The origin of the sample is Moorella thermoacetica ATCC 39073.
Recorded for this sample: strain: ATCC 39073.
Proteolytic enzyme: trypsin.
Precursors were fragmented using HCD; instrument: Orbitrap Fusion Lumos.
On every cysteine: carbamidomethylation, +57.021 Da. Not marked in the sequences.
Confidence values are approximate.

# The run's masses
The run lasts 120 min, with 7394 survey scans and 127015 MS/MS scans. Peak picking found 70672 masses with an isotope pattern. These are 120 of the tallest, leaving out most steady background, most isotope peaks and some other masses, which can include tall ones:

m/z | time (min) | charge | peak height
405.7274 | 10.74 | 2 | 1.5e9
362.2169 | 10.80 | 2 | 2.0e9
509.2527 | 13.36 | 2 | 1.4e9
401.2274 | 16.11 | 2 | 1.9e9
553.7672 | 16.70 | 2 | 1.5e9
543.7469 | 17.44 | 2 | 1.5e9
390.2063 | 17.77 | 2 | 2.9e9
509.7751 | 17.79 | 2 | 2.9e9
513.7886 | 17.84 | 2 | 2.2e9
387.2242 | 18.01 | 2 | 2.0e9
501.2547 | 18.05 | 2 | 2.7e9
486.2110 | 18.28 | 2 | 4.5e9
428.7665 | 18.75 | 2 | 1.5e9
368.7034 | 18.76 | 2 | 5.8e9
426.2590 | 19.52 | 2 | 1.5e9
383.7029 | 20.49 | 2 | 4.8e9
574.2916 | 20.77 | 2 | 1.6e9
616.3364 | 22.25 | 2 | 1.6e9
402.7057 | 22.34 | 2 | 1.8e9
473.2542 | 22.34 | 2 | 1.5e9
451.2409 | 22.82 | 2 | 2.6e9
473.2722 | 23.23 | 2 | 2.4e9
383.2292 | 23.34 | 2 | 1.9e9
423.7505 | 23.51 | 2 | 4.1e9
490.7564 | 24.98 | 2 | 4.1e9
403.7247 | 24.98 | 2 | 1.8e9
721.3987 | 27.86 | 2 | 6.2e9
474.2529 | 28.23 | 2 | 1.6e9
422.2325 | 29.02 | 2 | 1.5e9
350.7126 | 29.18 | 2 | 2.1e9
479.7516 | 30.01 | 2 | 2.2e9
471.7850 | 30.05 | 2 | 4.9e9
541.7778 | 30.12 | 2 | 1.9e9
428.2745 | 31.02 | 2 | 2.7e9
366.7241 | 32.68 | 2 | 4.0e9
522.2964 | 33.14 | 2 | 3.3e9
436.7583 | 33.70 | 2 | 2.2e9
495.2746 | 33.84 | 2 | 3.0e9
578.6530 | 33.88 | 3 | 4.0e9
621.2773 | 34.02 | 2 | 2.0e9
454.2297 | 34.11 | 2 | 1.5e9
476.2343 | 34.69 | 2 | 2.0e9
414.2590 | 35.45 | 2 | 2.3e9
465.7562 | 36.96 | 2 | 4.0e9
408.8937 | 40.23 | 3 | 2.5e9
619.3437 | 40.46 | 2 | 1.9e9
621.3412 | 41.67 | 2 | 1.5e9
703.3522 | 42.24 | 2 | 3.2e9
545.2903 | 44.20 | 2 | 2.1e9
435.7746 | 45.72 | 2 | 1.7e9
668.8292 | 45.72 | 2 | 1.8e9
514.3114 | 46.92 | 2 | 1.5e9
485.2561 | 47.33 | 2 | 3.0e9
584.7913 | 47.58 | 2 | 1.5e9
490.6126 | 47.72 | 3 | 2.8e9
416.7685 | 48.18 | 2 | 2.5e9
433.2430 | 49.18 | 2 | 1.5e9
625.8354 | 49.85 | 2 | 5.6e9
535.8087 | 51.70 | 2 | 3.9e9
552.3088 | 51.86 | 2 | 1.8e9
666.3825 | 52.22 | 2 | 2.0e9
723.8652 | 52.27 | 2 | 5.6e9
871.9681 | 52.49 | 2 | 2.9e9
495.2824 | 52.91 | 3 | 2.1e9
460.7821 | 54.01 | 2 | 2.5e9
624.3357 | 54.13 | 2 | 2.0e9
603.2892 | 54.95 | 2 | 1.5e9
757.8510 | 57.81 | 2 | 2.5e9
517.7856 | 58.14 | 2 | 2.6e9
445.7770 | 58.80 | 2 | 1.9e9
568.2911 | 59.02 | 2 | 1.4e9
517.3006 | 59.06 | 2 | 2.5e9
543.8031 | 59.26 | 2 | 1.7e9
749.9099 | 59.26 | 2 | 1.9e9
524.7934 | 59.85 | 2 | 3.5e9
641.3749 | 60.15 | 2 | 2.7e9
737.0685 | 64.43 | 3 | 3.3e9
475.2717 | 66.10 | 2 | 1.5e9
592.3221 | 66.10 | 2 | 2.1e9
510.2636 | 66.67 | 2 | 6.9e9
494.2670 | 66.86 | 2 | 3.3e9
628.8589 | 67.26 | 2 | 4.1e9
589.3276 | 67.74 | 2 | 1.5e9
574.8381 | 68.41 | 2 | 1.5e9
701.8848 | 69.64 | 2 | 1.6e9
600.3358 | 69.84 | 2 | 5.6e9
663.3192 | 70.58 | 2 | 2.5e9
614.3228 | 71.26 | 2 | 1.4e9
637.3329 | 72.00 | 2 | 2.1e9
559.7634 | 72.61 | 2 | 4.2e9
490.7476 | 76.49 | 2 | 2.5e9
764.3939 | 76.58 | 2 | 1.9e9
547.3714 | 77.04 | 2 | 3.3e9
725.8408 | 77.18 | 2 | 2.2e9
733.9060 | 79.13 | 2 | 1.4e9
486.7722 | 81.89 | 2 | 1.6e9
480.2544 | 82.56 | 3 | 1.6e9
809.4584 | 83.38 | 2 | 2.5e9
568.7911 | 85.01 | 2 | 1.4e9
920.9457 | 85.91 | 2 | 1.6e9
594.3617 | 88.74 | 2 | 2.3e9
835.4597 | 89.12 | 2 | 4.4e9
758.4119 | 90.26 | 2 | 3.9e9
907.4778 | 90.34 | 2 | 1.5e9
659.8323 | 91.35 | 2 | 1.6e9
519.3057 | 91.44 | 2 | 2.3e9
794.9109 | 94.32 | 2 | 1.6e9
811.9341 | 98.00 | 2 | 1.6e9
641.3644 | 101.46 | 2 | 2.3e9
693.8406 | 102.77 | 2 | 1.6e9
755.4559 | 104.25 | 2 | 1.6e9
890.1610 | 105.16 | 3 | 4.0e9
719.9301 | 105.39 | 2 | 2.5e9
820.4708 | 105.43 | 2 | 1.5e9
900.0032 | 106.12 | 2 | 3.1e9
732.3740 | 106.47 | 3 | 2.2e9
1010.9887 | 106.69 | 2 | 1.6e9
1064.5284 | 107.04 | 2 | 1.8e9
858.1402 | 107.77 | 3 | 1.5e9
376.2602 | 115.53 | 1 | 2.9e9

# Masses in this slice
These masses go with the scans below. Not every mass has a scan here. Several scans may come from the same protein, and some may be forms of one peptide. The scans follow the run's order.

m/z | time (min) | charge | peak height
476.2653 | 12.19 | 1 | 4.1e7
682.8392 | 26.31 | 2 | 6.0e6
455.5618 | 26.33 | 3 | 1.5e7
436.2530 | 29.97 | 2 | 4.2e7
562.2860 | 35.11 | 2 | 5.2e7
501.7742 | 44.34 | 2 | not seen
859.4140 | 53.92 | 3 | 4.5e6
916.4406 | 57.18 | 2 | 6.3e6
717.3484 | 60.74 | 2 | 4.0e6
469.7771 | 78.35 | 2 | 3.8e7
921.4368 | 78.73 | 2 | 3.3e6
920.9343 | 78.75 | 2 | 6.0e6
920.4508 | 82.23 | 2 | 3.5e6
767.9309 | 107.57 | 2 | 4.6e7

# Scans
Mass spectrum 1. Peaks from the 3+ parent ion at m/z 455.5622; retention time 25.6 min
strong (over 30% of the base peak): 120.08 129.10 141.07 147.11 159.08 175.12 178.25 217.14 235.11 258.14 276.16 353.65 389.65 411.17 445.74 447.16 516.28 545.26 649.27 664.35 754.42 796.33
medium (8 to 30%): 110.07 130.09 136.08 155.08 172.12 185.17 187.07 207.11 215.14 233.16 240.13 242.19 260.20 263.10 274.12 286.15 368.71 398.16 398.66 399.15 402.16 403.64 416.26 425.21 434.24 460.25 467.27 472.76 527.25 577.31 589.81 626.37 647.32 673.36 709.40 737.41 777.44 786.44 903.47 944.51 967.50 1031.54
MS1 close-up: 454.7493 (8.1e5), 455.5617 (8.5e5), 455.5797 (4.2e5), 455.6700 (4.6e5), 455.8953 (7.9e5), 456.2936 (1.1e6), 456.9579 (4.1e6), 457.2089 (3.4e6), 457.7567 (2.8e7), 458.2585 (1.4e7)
Interpretation: ADFSGTLKPGDEK, probability 99%
Source protein: Transcriptional regulator, XRE family (Moth_1073, Q2RJK2)
Explained peaks:
- 129.10: y1-H2O+
- 545.26: y5+
- 120.08: immonium F
- 258.14: y2-H2O+
- 276.16: y2+
- 147.11: y1+
- 516.28: y10++
- 159.08: a2+
- 130.09: y1-NH3+
- 187.07: b2+
- 673.36: y6+
- 944.51: y9+
- 1031.54: y10+
- 786.44: y7+
- 527.25: y5-H2O+
- 589.81: y11++
- 472.76: y9++
- 647.32: y12++
- 399.15: internal-PGDE

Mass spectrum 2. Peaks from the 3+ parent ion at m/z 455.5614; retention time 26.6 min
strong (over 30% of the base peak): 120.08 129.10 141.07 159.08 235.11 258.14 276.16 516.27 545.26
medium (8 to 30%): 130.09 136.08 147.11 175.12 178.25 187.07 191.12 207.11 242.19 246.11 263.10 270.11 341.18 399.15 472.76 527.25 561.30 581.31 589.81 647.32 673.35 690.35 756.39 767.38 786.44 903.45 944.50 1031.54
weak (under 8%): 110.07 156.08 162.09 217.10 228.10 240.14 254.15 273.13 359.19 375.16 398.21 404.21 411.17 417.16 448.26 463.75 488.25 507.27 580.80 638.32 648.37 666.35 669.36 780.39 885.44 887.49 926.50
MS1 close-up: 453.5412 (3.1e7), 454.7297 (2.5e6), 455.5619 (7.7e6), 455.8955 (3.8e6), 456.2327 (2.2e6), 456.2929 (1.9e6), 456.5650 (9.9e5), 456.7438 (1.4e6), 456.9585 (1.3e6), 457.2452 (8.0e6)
Same precursor as scan 1. Recurring here: scan 1's y6+, y7+, y9+, y9++, y10+, y10++, y11++ and y12++.
Interpretation: ADFSGTLKPGDEK, probability 99%
Source protein: Transcriptional regulator, XRE family (Moth_1073, Q2RJK2)
Explained peaks:
- 545.26: y5+
- 120.08: immonium F
- 235.11: internal-FS
- 129.10: y1-H2O+
- 258.14: y2-H2O+
- 276.16: y2+
- 159.08: a2+
- 516.27: y10++
- 673.35: y6+
- 187.07: b2+
- 1031.54: y10+
- 944.50: y9+
- 589.81: y11++
- 147.11: y1+
- 207.11: internal-FS-CO
- 527.25: y5-H2O+
- 786.44: y7+
- 399.15: internal-PGDE
- 472.76: y9++
- 246.11: internal-SGT
- 130.09: y1-NH3+
- 270.11: internal-PGD
- 242.19: internal-LK
- 263.10: internal-DF
- 647.32: y12++
- 398.21: internal-KPGD
- 507.27: y10-H2O++
- 463.75: y9-H2O++
- 228.10: internal-SGT-H2O
- 887.49: y8+
- 273.13: y5++
- 580.80: y11-H2O++
- 359.19: internal-SGTL
- 638.32: y12-H2O++
- 926.50: y9-H2O+
- 217.10: internal-FS-H2O

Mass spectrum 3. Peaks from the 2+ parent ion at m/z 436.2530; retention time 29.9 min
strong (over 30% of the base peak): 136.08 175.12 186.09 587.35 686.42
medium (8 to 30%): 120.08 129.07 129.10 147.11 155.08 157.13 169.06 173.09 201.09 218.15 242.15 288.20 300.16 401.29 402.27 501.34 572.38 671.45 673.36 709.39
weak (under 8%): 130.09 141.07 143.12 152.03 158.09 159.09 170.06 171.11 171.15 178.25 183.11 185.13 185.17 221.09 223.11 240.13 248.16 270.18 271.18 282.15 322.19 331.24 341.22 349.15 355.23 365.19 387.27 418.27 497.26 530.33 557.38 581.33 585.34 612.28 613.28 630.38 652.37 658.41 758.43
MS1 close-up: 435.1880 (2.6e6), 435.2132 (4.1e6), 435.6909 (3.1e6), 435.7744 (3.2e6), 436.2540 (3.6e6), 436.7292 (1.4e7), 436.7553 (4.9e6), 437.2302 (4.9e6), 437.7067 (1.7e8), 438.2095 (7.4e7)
Interpretation: GQVGEILR, probability 98%
Source protein: Transcriptional regulator, XRE family (Moth_1073, Q2RJK2)
Explained peaks:
- 686.42: y6+
- 587.35: y5+
- 186.09: b2+
- 175.12: y1+
- 169.06: b2-NH3+
- 401.29: y3+
- 288.20: y2+
- 300.16: internal-GEI
- 530.33: y4+
- 271.18: y2-NH3+
- 158.09: a2+
- 282.15: internal-GEI-H2O

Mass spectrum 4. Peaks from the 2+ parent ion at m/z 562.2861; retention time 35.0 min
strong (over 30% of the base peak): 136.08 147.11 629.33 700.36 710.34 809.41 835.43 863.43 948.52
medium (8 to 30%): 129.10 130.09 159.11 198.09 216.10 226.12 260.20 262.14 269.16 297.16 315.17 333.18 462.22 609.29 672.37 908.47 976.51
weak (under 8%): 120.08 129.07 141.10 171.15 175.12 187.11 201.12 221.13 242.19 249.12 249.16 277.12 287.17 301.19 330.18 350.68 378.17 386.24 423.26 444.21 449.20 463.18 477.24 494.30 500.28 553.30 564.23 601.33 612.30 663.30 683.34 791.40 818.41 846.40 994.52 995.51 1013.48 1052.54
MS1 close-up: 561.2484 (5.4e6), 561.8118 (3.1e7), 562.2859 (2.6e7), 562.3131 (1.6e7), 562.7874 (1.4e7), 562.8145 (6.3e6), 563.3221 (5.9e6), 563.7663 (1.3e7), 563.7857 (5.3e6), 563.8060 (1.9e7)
Interpretation: AGSVVTFEADK, probability 99%
Source protein: Transcriptional regulator, XRE family (Moth_1073, Q2RJK2)
Explained peaks:
- 809.41: y7+
- 710.34: y6+
- 147.11: y1+
- 130.09: y1-NH3+
- 129.10: y1-H2O+
- 609.29: y5+
- 297.16: b4-H2O+
- 333.18: y3+
- 216.10: b3+
- 198.09: b3-H2O+
- 315.17: b4+
- 462.22: y4+
- 908.47: y8+
- 262.14: y2+
- 287.17: a4+
- 995.51: y9+
- 120.08: immonium F
- 378.17: internal-TFE
- 791.40: b8+
- 129.07: b2+
- 444.21: y4-H2O+
- 1052.54: y10+
- 477.24: internal-VTFE
Likely also present: RETLEAYIK (2+, m/z 561.81): y2+ 260.20, y3+ 423.26, y4+ 494.30, b4+ 500.28, b5+ 629.33, b6+ 700.36, b7+ 863.43, b8+ 976.51

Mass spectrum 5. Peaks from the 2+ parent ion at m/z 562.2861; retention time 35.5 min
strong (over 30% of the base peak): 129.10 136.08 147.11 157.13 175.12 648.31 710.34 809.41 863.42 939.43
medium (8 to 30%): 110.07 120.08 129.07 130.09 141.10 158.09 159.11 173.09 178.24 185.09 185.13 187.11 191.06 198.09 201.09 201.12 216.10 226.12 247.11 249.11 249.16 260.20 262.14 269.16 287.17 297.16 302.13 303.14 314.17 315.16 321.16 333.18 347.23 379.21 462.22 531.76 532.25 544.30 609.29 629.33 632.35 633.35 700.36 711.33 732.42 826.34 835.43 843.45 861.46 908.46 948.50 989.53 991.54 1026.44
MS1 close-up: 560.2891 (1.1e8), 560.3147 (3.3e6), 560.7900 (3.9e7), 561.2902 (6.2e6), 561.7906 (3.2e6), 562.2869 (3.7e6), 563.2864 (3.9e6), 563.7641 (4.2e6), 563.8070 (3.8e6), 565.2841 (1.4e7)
Same precursor as scan 4 and at about the same time. The peaks in common include scan 4's y1+, y2+, y3+, y4+, y5+, y6+, y7+ and y8+.
Interpretation: AGSVVTFEADK, probability 99%
Source protein: Transcriptional regulator, XRE family (Moth_1073, Q2RJK2)
Explained peaks:
- 809.41: y7+
- 710.34: y6+
- 147.11: y1+
- 129.10: y1-H2O+
- 297.16: b4-H2O+
- 130.09: y1-NH3+
- 333.18: y3+
- 609.29: y5+
- 216.10: b3+
- 462.22: y4+
- 198.09: b3-H2O+
- 120.08: immonium F
- 129.07: b2+
- 315.16: b4+
- 287.17: a4+
- 262.14: y2+
- 908.46: y8+

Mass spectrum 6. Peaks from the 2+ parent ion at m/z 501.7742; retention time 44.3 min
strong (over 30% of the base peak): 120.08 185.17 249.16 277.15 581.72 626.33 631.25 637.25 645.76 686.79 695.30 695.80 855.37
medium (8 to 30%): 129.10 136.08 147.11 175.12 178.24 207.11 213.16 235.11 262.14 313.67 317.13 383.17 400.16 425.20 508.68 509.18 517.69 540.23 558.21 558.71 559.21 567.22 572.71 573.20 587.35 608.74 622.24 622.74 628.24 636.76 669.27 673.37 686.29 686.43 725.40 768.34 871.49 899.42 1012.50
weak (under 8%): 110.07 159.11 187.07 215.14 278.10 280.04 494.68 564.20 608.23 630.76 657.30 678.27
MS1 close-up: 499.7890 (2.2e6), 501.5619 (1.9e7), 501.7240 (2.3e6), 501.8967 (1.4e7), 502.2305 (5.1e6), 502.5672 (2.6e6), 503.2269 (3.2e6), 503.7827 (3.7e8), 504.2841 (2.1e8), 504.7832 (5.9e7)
Against scan 3, the neutral mass is about 131.04 Da heavier. Shared peaks include that scan's y1+, y5+ and y6+. Moved by the same mass: that scan's b2+ to 317.13 (b3+ here).
Interpretation: MGQVGEILR, probability 90%
Source protein: Transcriptional regulator, XRE family (Moth_1073, Q2RJK2)
Explained peaks:
- 587.35: y5+
- 686.43: y6+
- 175.12: y1+
- 871.49: y8+
- 317.13: b3+

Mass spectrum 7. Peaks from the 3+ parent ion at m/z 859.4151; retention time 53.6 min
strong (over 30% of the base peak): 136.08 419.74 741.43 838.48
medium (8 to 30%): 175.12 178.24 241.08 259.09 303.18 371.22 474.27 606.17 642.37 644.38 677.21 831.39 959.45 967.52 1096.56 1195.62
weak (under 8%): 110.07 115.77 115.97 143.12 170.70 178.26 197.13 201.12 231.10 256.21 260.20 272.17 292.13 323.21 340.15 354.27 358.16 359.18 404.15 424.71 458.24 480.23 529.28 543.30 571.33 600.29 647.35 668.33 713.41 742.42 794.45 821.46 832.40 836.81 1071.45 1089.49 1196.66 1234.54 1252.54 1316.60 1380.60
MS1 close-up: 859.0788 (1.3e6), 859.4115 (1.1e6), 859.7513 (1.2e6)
Interpretation: EEYPPKEESYQVEEPPGITTPR with an M+1 precursor, probability 99%
Source protein: Transcriptional regulator, XRE family (Moth_1073, Q2RJK2)
Explained peaks:
- 838.48: y8+
- 419.74: y8++
- 136.08: immonium Y
- 741.43: y7+
- 259.09: b2+
- 1096.56: y10+
- 371.22: y7++
- 1195.62: y11+
- 967.52: y9+
- 175.12: y1+
- 644.38: y6+
- 474.27: y4+
- 241.08: b2-H2O+
- 1252.54: b10+
- 231.10: a2+
- 1089.49: b9+
- 323.21: internal-PPK
- 358.16: internal-VEE
- 1234.54: b10-H2O+
- 292.13: internal-YQ
- 1380.60: b11+
- 1071.45: b9-H2O+
- 821.46: y8-NH3+
- 668.33: internal-PPKEES
- 272.17: y2+
- 340.15: internal-VEE-H2O
- 404.15: b3-H2O+

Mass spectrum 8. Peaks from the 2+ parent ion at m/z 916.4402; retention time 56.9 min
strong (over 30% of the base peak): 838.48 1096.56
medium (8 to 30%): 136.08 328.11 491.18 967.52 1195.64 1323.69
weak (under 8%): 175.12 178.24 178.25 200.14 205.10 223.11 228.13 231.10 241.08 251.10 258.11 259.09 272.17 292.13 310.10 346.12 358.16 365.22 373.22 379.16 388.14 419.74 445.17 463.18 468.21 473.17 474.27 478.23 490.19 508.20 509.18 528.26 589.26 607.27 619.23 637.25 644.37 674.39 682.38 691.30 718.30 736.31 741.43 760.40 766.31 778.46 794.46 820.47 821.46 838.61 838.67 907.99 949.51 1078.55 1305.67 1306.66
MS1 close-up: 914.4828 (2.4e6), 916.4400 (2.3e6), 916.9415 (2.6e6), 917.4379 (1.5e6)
Interpretation: EESYQVEEPPGITTPR, probability 99%
Source protein: Transcriptional regulator, XRE family (Moth_1073, Q2RJK2)
Explained peaks:
- 838.48: y8+
- 1096.56: y10+
- 1195.64: y11+
- 967.52: y9+
- 136.08: immonium Y
- 328.11: b3-H2O+
- 1323.69: y12+
- 491.18: b4-H2O+
- 379.16: internal-SYQ
- 259.09: b2+
- 741.43: y7+
- 272.17: y2+
- 821.46: y8-NH3+
- 223.11: internal-SY-CO
- 292.13: internal-YQ
- 241.08: b2-H2O+
- 251.10: internal-SY
- 346.12: b3+
- 1078.55: y10-H2O+
- 619.23: b5-H2O+
- 1306.66: y12-NH3+
- 419.74: y8++
- 718.30: b6-H2O+
- 474.27: y4+
- 508.20: internal-ESYQ
- 200.14: internal-QV-CO
- 175.12: y1+
- 637.25: b5+
- 373.22: y3+
- 228.13: internal-QV
- 820.47: y8-H2O+
- 949.51: y9-H2O+
- 358.16: internal-VEE
- 736.31: b6+
- 644.37: y6+
- 1305.67: y12-H2O+
- 478.23: internal-SYQV
- 365.22: internal-PPGI
- 231.10: a2+
- 509.18: b4+

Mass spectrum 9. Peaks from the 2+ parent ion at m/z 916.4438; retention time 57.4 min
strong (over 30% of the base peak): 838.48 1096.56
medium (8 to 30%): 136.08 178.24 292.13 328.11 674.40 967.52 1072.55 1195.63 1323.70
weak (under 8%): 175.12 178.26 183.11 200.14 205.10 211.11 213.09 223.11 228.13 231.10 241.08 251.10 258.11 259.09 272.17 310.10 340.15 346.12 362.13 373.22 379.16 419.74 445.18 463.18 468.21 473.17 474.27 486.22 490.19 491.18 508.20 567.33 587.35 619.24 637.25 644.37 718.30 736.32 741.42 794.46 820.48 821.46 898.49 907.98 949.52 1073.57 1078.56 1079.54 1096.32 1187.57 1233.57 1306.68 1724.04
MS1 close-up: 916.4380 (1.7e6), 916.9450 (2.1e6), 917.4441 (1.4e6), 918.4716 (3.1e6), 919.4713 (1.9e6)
The same precursor as scan 8. Shared peaks include scan 8's y6+, y7+, y8+, y8++, y9+, y10+, y11+ and y12+.
Interpretation: EESYQVEEPPGITTPR, probability 99%
Source protein: Transcriptional regulator, XRE family (Moth_1073, Q2RJK2)
Explained peaks:
- 838.48: y8+
- 1096.56: y10+
- 1195.63: y11+
- 967.52: y9+
- 136.08: immonium Y
- 328.11: b3-H2O+
- 1323.70: y12+
- 292.13: internal-YQ
- 272.17: y2+
- 259.09: b2+
- 379.16: internal-SYQ
- 223.11: internal-SY-CO
- 821.46: y8-NH3+
- 491.18: b4-H2O+
- 741.42: y7+
- 241.08: b2-H2O+
- 346.12: b3+
- 1306.68: y12-NH3+
- 251.10: internal-SY
- 419.74: y8++
- 474.27: y4+
- 718.30: b6-H2O+
- 175.12: y1+
- 619.24: b5-H2O+
- 637.25: b5+
- 1078.56: y10-H2O+
- 644.37: y6+
- 508.20: internal-ESYQ
- 1079.54: y10-NH3+
- 200.14: internal-QV-CO
- 231.10: a2+
- 486.22: internal-QVEE
- 949.52: y9-H2O+
- 373.22: y3+
- 228.13: internal-QV
- 736.32: b6+
- 587.35: y5+

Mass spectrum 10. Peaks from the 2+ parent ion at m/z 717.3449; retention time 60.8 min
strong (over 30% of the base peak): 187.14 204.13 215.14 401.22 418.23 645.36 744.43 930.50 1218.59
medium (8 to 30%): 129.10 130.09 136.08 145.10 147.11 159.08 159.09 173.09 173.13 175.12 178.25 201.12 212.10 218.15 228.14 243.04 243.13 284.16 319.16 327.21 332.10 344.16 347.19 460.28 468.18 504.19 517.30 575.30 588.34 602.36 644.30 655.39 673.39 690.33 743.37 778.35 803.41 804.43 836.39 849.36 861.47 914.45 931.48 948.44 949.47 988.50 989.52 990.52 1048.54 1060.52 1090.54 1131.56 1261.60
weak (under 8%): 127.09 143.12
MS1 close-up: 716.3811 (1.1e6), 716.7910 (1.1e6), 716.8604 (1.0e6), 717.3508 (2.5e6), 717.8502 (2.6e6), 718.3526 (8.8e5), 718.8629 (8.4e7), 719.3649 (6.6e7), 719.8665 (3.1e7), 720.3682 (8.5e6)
Interpretation: ATGNCWVGAVVDGK, probability 99%
Source protein: Transcriptional regulator, XRE family (Moth_1073, Q2RJK2)
Explained peaks:
- 645.36: y7+
- 744.43: y8+
- 930.50: y9+
- 418.23: y4+
- 204.13: y2+
- 319.16: y3+
- 147.11: y1+
- 1090.54: y10+
- 129.10: y1-H2O+
- 517.30: y5+
- 173.09: b2+
- 344.16: b4+
- 130.09: y1-NH3+
- 228.14: internal-VGA
- 212.10: b3-H2O+
- 159.09: immonium W
- 1261.60: y12+
- 504.19: b5+
- 332.10: internal-GNC
- 145.10: a2+
- 327.21: internal-VGAV
- 588.34: y6+
Likely also present: TLSAEQLDDLAEK (2+, m/z 716.86): b2+ 215.14, y3+ 347.19, y4+ 460.28, y5+ 575.30, y7+ 803.41, y9+ 1060.52, y10+ 1131.56, y11+ 1218.59

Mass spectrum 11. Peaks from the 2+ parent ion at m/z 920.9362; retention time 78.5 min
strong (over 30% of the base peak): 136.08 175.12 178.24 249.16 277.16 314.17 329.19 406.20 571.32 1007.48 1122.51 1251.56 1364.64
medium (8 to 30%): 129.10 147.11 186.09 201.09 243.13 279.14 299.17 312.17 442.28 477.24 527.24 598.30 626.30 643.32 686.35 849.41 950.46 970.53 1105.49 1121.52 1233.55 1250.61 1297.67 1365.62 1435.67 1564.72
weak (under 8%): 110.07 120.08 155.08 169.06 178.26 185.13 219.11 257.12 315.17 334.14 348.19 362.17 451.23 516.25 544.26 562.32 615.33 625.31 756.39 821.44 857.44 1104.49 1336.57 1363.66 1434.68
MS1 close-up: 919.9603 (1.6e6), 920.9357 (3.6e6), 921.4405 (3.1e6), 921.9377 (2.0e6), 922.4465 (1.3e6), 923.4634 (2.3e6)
Interpretation: YLEALEN(deam)GTYDEIPGR, probability 99%
Source protein: Transcriptional regulator, XRE family (Moth_1073, Q2RJK2)
Explained peaks:
- 329.19: y3+
- 1251.56: y11+
- 249.16: a2+
- 1122.51: y10+
- 1007.48: y9+
- 277.16: b2+
- 136.08: immonium Y
- 571.32: y5+
- 406.20: b3+
- 175.12: y1+
- 314.17: internal-LEA
- 1364.64: y12+
- 442.28: y4+
- 477.24: b4+
- 1233.55: y11-H2O+
- 1435.67: y13+
- 950.46: y8+
- 312.17: y3-NH3+
- 686.35: y6+
- 243.13: internal-LE
- 849.41: y7+
- 201.09: internal-EA
- 1564.72: y14+
- 1105.49: y10-NH3+
- 185.13: internal-AL
- 1104.49: y10-H2O+
- 155.08: internal-PG

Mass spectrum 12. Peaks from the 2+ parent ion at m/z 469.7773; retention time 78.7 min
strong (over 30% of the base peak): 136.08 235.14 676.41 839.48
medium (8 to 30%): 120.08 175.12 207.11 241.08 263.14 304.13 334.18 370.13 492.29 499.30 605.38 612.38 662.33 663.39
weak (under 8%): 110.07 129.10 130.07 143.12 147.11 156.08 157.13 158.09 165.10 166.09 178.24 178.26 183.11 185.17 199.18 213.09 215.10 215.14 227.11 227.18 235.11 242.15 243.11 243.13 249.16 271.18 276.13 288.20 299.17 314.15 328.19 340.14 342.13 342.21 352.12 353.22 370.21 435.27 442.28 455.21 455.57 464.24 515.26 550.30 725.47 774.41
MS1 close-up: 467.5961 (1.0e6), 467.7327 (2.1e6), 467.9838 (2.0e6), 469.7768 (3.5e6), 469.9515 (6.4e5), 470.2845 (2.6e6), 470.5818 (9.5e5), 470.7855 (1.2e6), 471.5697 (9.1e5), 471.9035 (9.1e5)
Interpretation: VYALGFLR, probability 99%
Source protein: Transcriptional regulator, XRE family (Moth_1073, Q2RJK2)
Explained peaks:
- 676.41: y6+
- 136.08: immonium Y
- 235.14: a2+
- 839.48: y7+
- 492.29: y4+
- 605.38: y5+
- 263.14: b2+
- 120.08: immonium F
- 175.12: y1+
- 207.11: internal-YA-CO
- 334.18: b3+
- 435.27: y3+
- 235.11: internal-YA
- 271.18: y2-NH3+
- 288.20: y2+
- 158.09: y1-NH3+
- 242.15: internal-ALG
Likely also present: VDLLGPLGR (2+, m/z 470.29): b2+ 215.10, b3+ 328.19, y4+ 442.28, y5+ 499.30, y6+ 612.38, y7+ 725.47

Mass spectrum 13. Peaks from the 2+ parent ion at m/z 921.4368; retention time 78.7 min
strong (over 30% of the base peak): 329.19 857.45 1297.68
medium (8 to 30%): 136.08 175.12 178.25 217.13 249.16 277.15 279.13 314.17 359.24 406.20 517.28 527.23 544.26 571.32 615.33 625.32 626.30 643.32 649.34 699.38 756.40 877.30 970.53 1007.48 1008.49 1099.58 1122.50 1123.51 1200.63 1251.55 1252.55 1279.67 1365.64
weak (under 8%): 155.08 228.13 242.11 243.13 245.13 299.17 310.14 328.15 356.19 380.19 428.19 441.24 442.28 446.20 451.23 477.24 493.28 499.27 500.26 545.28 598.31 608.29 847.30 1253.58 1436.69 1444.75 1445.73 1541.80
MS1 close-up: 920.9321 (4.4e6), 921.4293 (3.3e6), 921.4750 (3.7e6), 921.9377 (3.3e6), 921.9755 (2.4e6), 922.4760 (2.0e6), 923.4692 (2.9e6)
Interpretation: YLEALEN(deam)GTYDEIPGR with an M+1 precursor, probability 90%
Source protein: Transcriptional regulator, XRE family (Moth_1073, Q2RJK2)
Explained peaks:
- 329.19: y3+
- 249.16: a2+
- 1123.51: y10+ iso1
- 1252.55: b11-H2O+
- 1008.49: y9+ iso1
- 136.08: immonium Y
- 277.15: b2+
- 1007.48: y9+
- 175.12: y1+
- 1122.50: y10+
- 571.32: y5+
- 1251.55: y11+
- 406.20: b3+
- 314.17: internal-LEA
- 442.28: y4+
- 477.24: b4+

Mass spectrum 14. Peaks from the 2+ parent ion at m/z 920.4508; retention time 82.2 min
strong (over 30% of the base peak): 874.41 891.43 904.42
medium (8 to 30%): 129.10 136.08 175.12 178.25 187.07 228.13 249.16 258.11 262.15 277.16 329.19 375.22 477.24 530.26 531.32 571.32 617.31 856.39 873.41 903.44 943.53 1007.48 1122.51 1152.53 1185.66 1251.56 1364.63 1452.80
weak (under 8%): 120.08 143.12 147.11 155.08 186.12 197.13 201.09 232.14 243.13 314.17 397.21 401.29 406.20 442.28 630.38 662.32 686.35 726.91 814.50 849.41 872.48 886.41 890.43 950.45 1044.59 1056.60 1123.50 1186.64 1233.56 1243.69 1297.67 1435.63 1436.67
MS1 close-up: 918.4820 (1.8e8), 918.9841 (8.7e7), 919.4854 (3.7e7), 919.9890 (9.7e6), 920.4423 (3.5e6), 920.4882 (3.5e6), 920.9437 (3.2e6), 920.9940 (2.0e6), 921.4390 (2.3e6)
Compared with scan 11, this peptide measures about 0.97 Da lighter. The peaks in common include that scan's y1+, y3+, y4+, y5+, y6+, y7+, y8+ and y9+.
Interpretation: YLEALENGTYDEIPGR, probability 90%
Source protein: Transcriptional regulator, XRE family (Moth_1073, Q2RJK2)
Explained peaks:
- 329.19: y3+
- 249.16: a2+
- 136.08: immonium Y
- 1251.56: b11-H2O+
- 175.12: y1+
- 1007.48: y9+
- 277.16: b2+
- 571.32: y5+
- 873.41: b8-NH3+
- 477.24: b4+
- 442.28: y4+
- 397.21: internal-EIPG
- 314.17: internal-LEA
- 890.43: b8+
- 686.35: y6+
- 950.45: y8+
- 232.14: y2+
- 849.41: y7+
- 406.20: b3+

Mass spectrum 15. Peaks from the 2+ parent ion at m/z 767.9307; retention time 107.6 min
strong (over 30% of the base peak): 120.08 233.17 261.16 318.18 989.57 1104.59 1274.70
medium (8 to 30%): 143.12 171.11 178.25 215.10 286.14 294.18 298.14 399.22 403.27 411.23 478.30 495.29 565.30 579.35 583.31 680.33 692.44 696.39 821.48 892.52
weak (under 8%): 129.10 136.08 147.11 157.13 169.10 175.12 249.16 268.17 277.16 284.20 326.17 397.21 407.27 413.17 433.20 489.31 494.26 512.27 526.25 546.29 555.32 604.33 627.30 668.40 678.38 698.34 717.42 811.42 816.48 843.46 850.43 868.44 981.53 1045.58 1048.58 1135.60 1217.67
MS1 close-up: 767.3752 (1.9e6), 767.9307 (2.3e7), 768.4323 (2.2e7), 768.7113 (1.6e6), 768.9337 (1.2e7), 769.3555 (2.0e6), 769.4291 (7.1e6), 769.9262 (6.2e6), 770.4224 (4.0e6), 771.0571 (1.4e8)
Interpretation: FLGLDPAELTALFK, probability 99%
Source protein: Transcriptional regulator, XRE family (Moth_1073, Q2RJK2)
Explained peaks:
- 989.57: y9+
- 233.17: a2+
- 318.18: b3+
- 120.08: immonium F
- 261.16: b2+
- 1274.70: y12+
- 1104.59: y10+
- 286.14: internal-GLD
- 495.29: y9++
- 579.35: y5+
- 692.44: y6+
- 583.31: internal-PAELTA
- 298.14: internal-PAE
- 478.30: y4+
- 143.12: internal-LG-CO
- 892.52: y8+
- 399.22: internal-LGLD
- 411.23: internal-PAEL
- 821.48: y7+
- 294.18: y2+
- 171.11: internal-LG
- 277.16: y2-NH3+
- 546.29: b5+
- 169.10: internal-PA
- 407.27: y3+
- 326.17: internal-LDP
- 147.11: y1+
- 512.27: internal-PAELT
- 413.17: internal-DPAE
- 1217.67: y11+
- 129.10: y1-H2O+
- 397.21: internal-LDPA
- 284.20: internal-LGL

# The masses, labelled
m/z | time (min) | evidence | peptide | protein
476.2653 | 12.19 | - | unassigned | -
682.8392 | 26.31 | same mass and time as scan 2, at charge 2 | ADFSGTLKPGDEK | Transcriptional regulator, XRE family (Q2RJK2)
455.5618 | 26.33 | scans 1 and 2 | ADFSGTLKPGDEK | Transcriptional regulator, XRE family (Q2RJK2)
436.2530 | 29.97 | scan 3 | GQVGEILR | Transcriptional regulator, XRE family (Q2RJK2)
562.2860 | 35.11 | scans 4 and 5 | AGSVVTFEADK | Transcriptional regulator, XRE family (Q2RJK2)
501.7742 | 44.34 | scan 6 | MGQVGEILR | Transcriptional regulator, XRE family (Q2RJK2)
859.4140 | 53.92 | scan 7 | EEYPPKEESYQVEEPPGITTPR with an M+1 precursor | Transcriptional regulator, XRE family (Q2RJK2)
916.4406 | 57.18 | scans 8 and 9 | EESYQVEEPPGITTPR | Transcriptional regulator, XRE family (Q2RJK2)
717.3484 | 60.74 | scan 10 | ATGNCWVGAVVDGK | Transcriptional regulator, XRE family (Q2RJK2)
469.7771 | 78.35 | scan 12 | VYALGFLR | Transcriptional regulator, XRE family (Q2RJK2)
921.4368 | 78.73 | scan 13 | YLEALEN(deam)GTYDEIPGR with an M+1 precursor | Transcriptional regulator, XRE family (Q2RJK2)
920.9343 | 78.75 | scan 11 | YLEALEN(deam)GTYDEIPGR | Transcriptional regulator, XRE family (Q2RJK2)
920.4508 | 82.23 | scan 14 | YLEALENGTYDEIPGR | Transcriptional regulator, XRE family (Q2RJK2)
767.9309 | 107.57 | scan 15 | FLGLDPAELTALFK | Transcriptional regulator, XRE family (Q2RJK2)

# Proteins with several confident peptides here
- Scans 1, 2, 3, 4, 5, 6, 7, 8, 9, 10, 11, 12, 13, 14 and 15: 10 peptides of Transcriptional regulator, XRE family (Moth_1073, Q2RJK2). These scans cover residues 1-9, 32-55, 60-95, 169-195 and 228-238 of its 249 residues.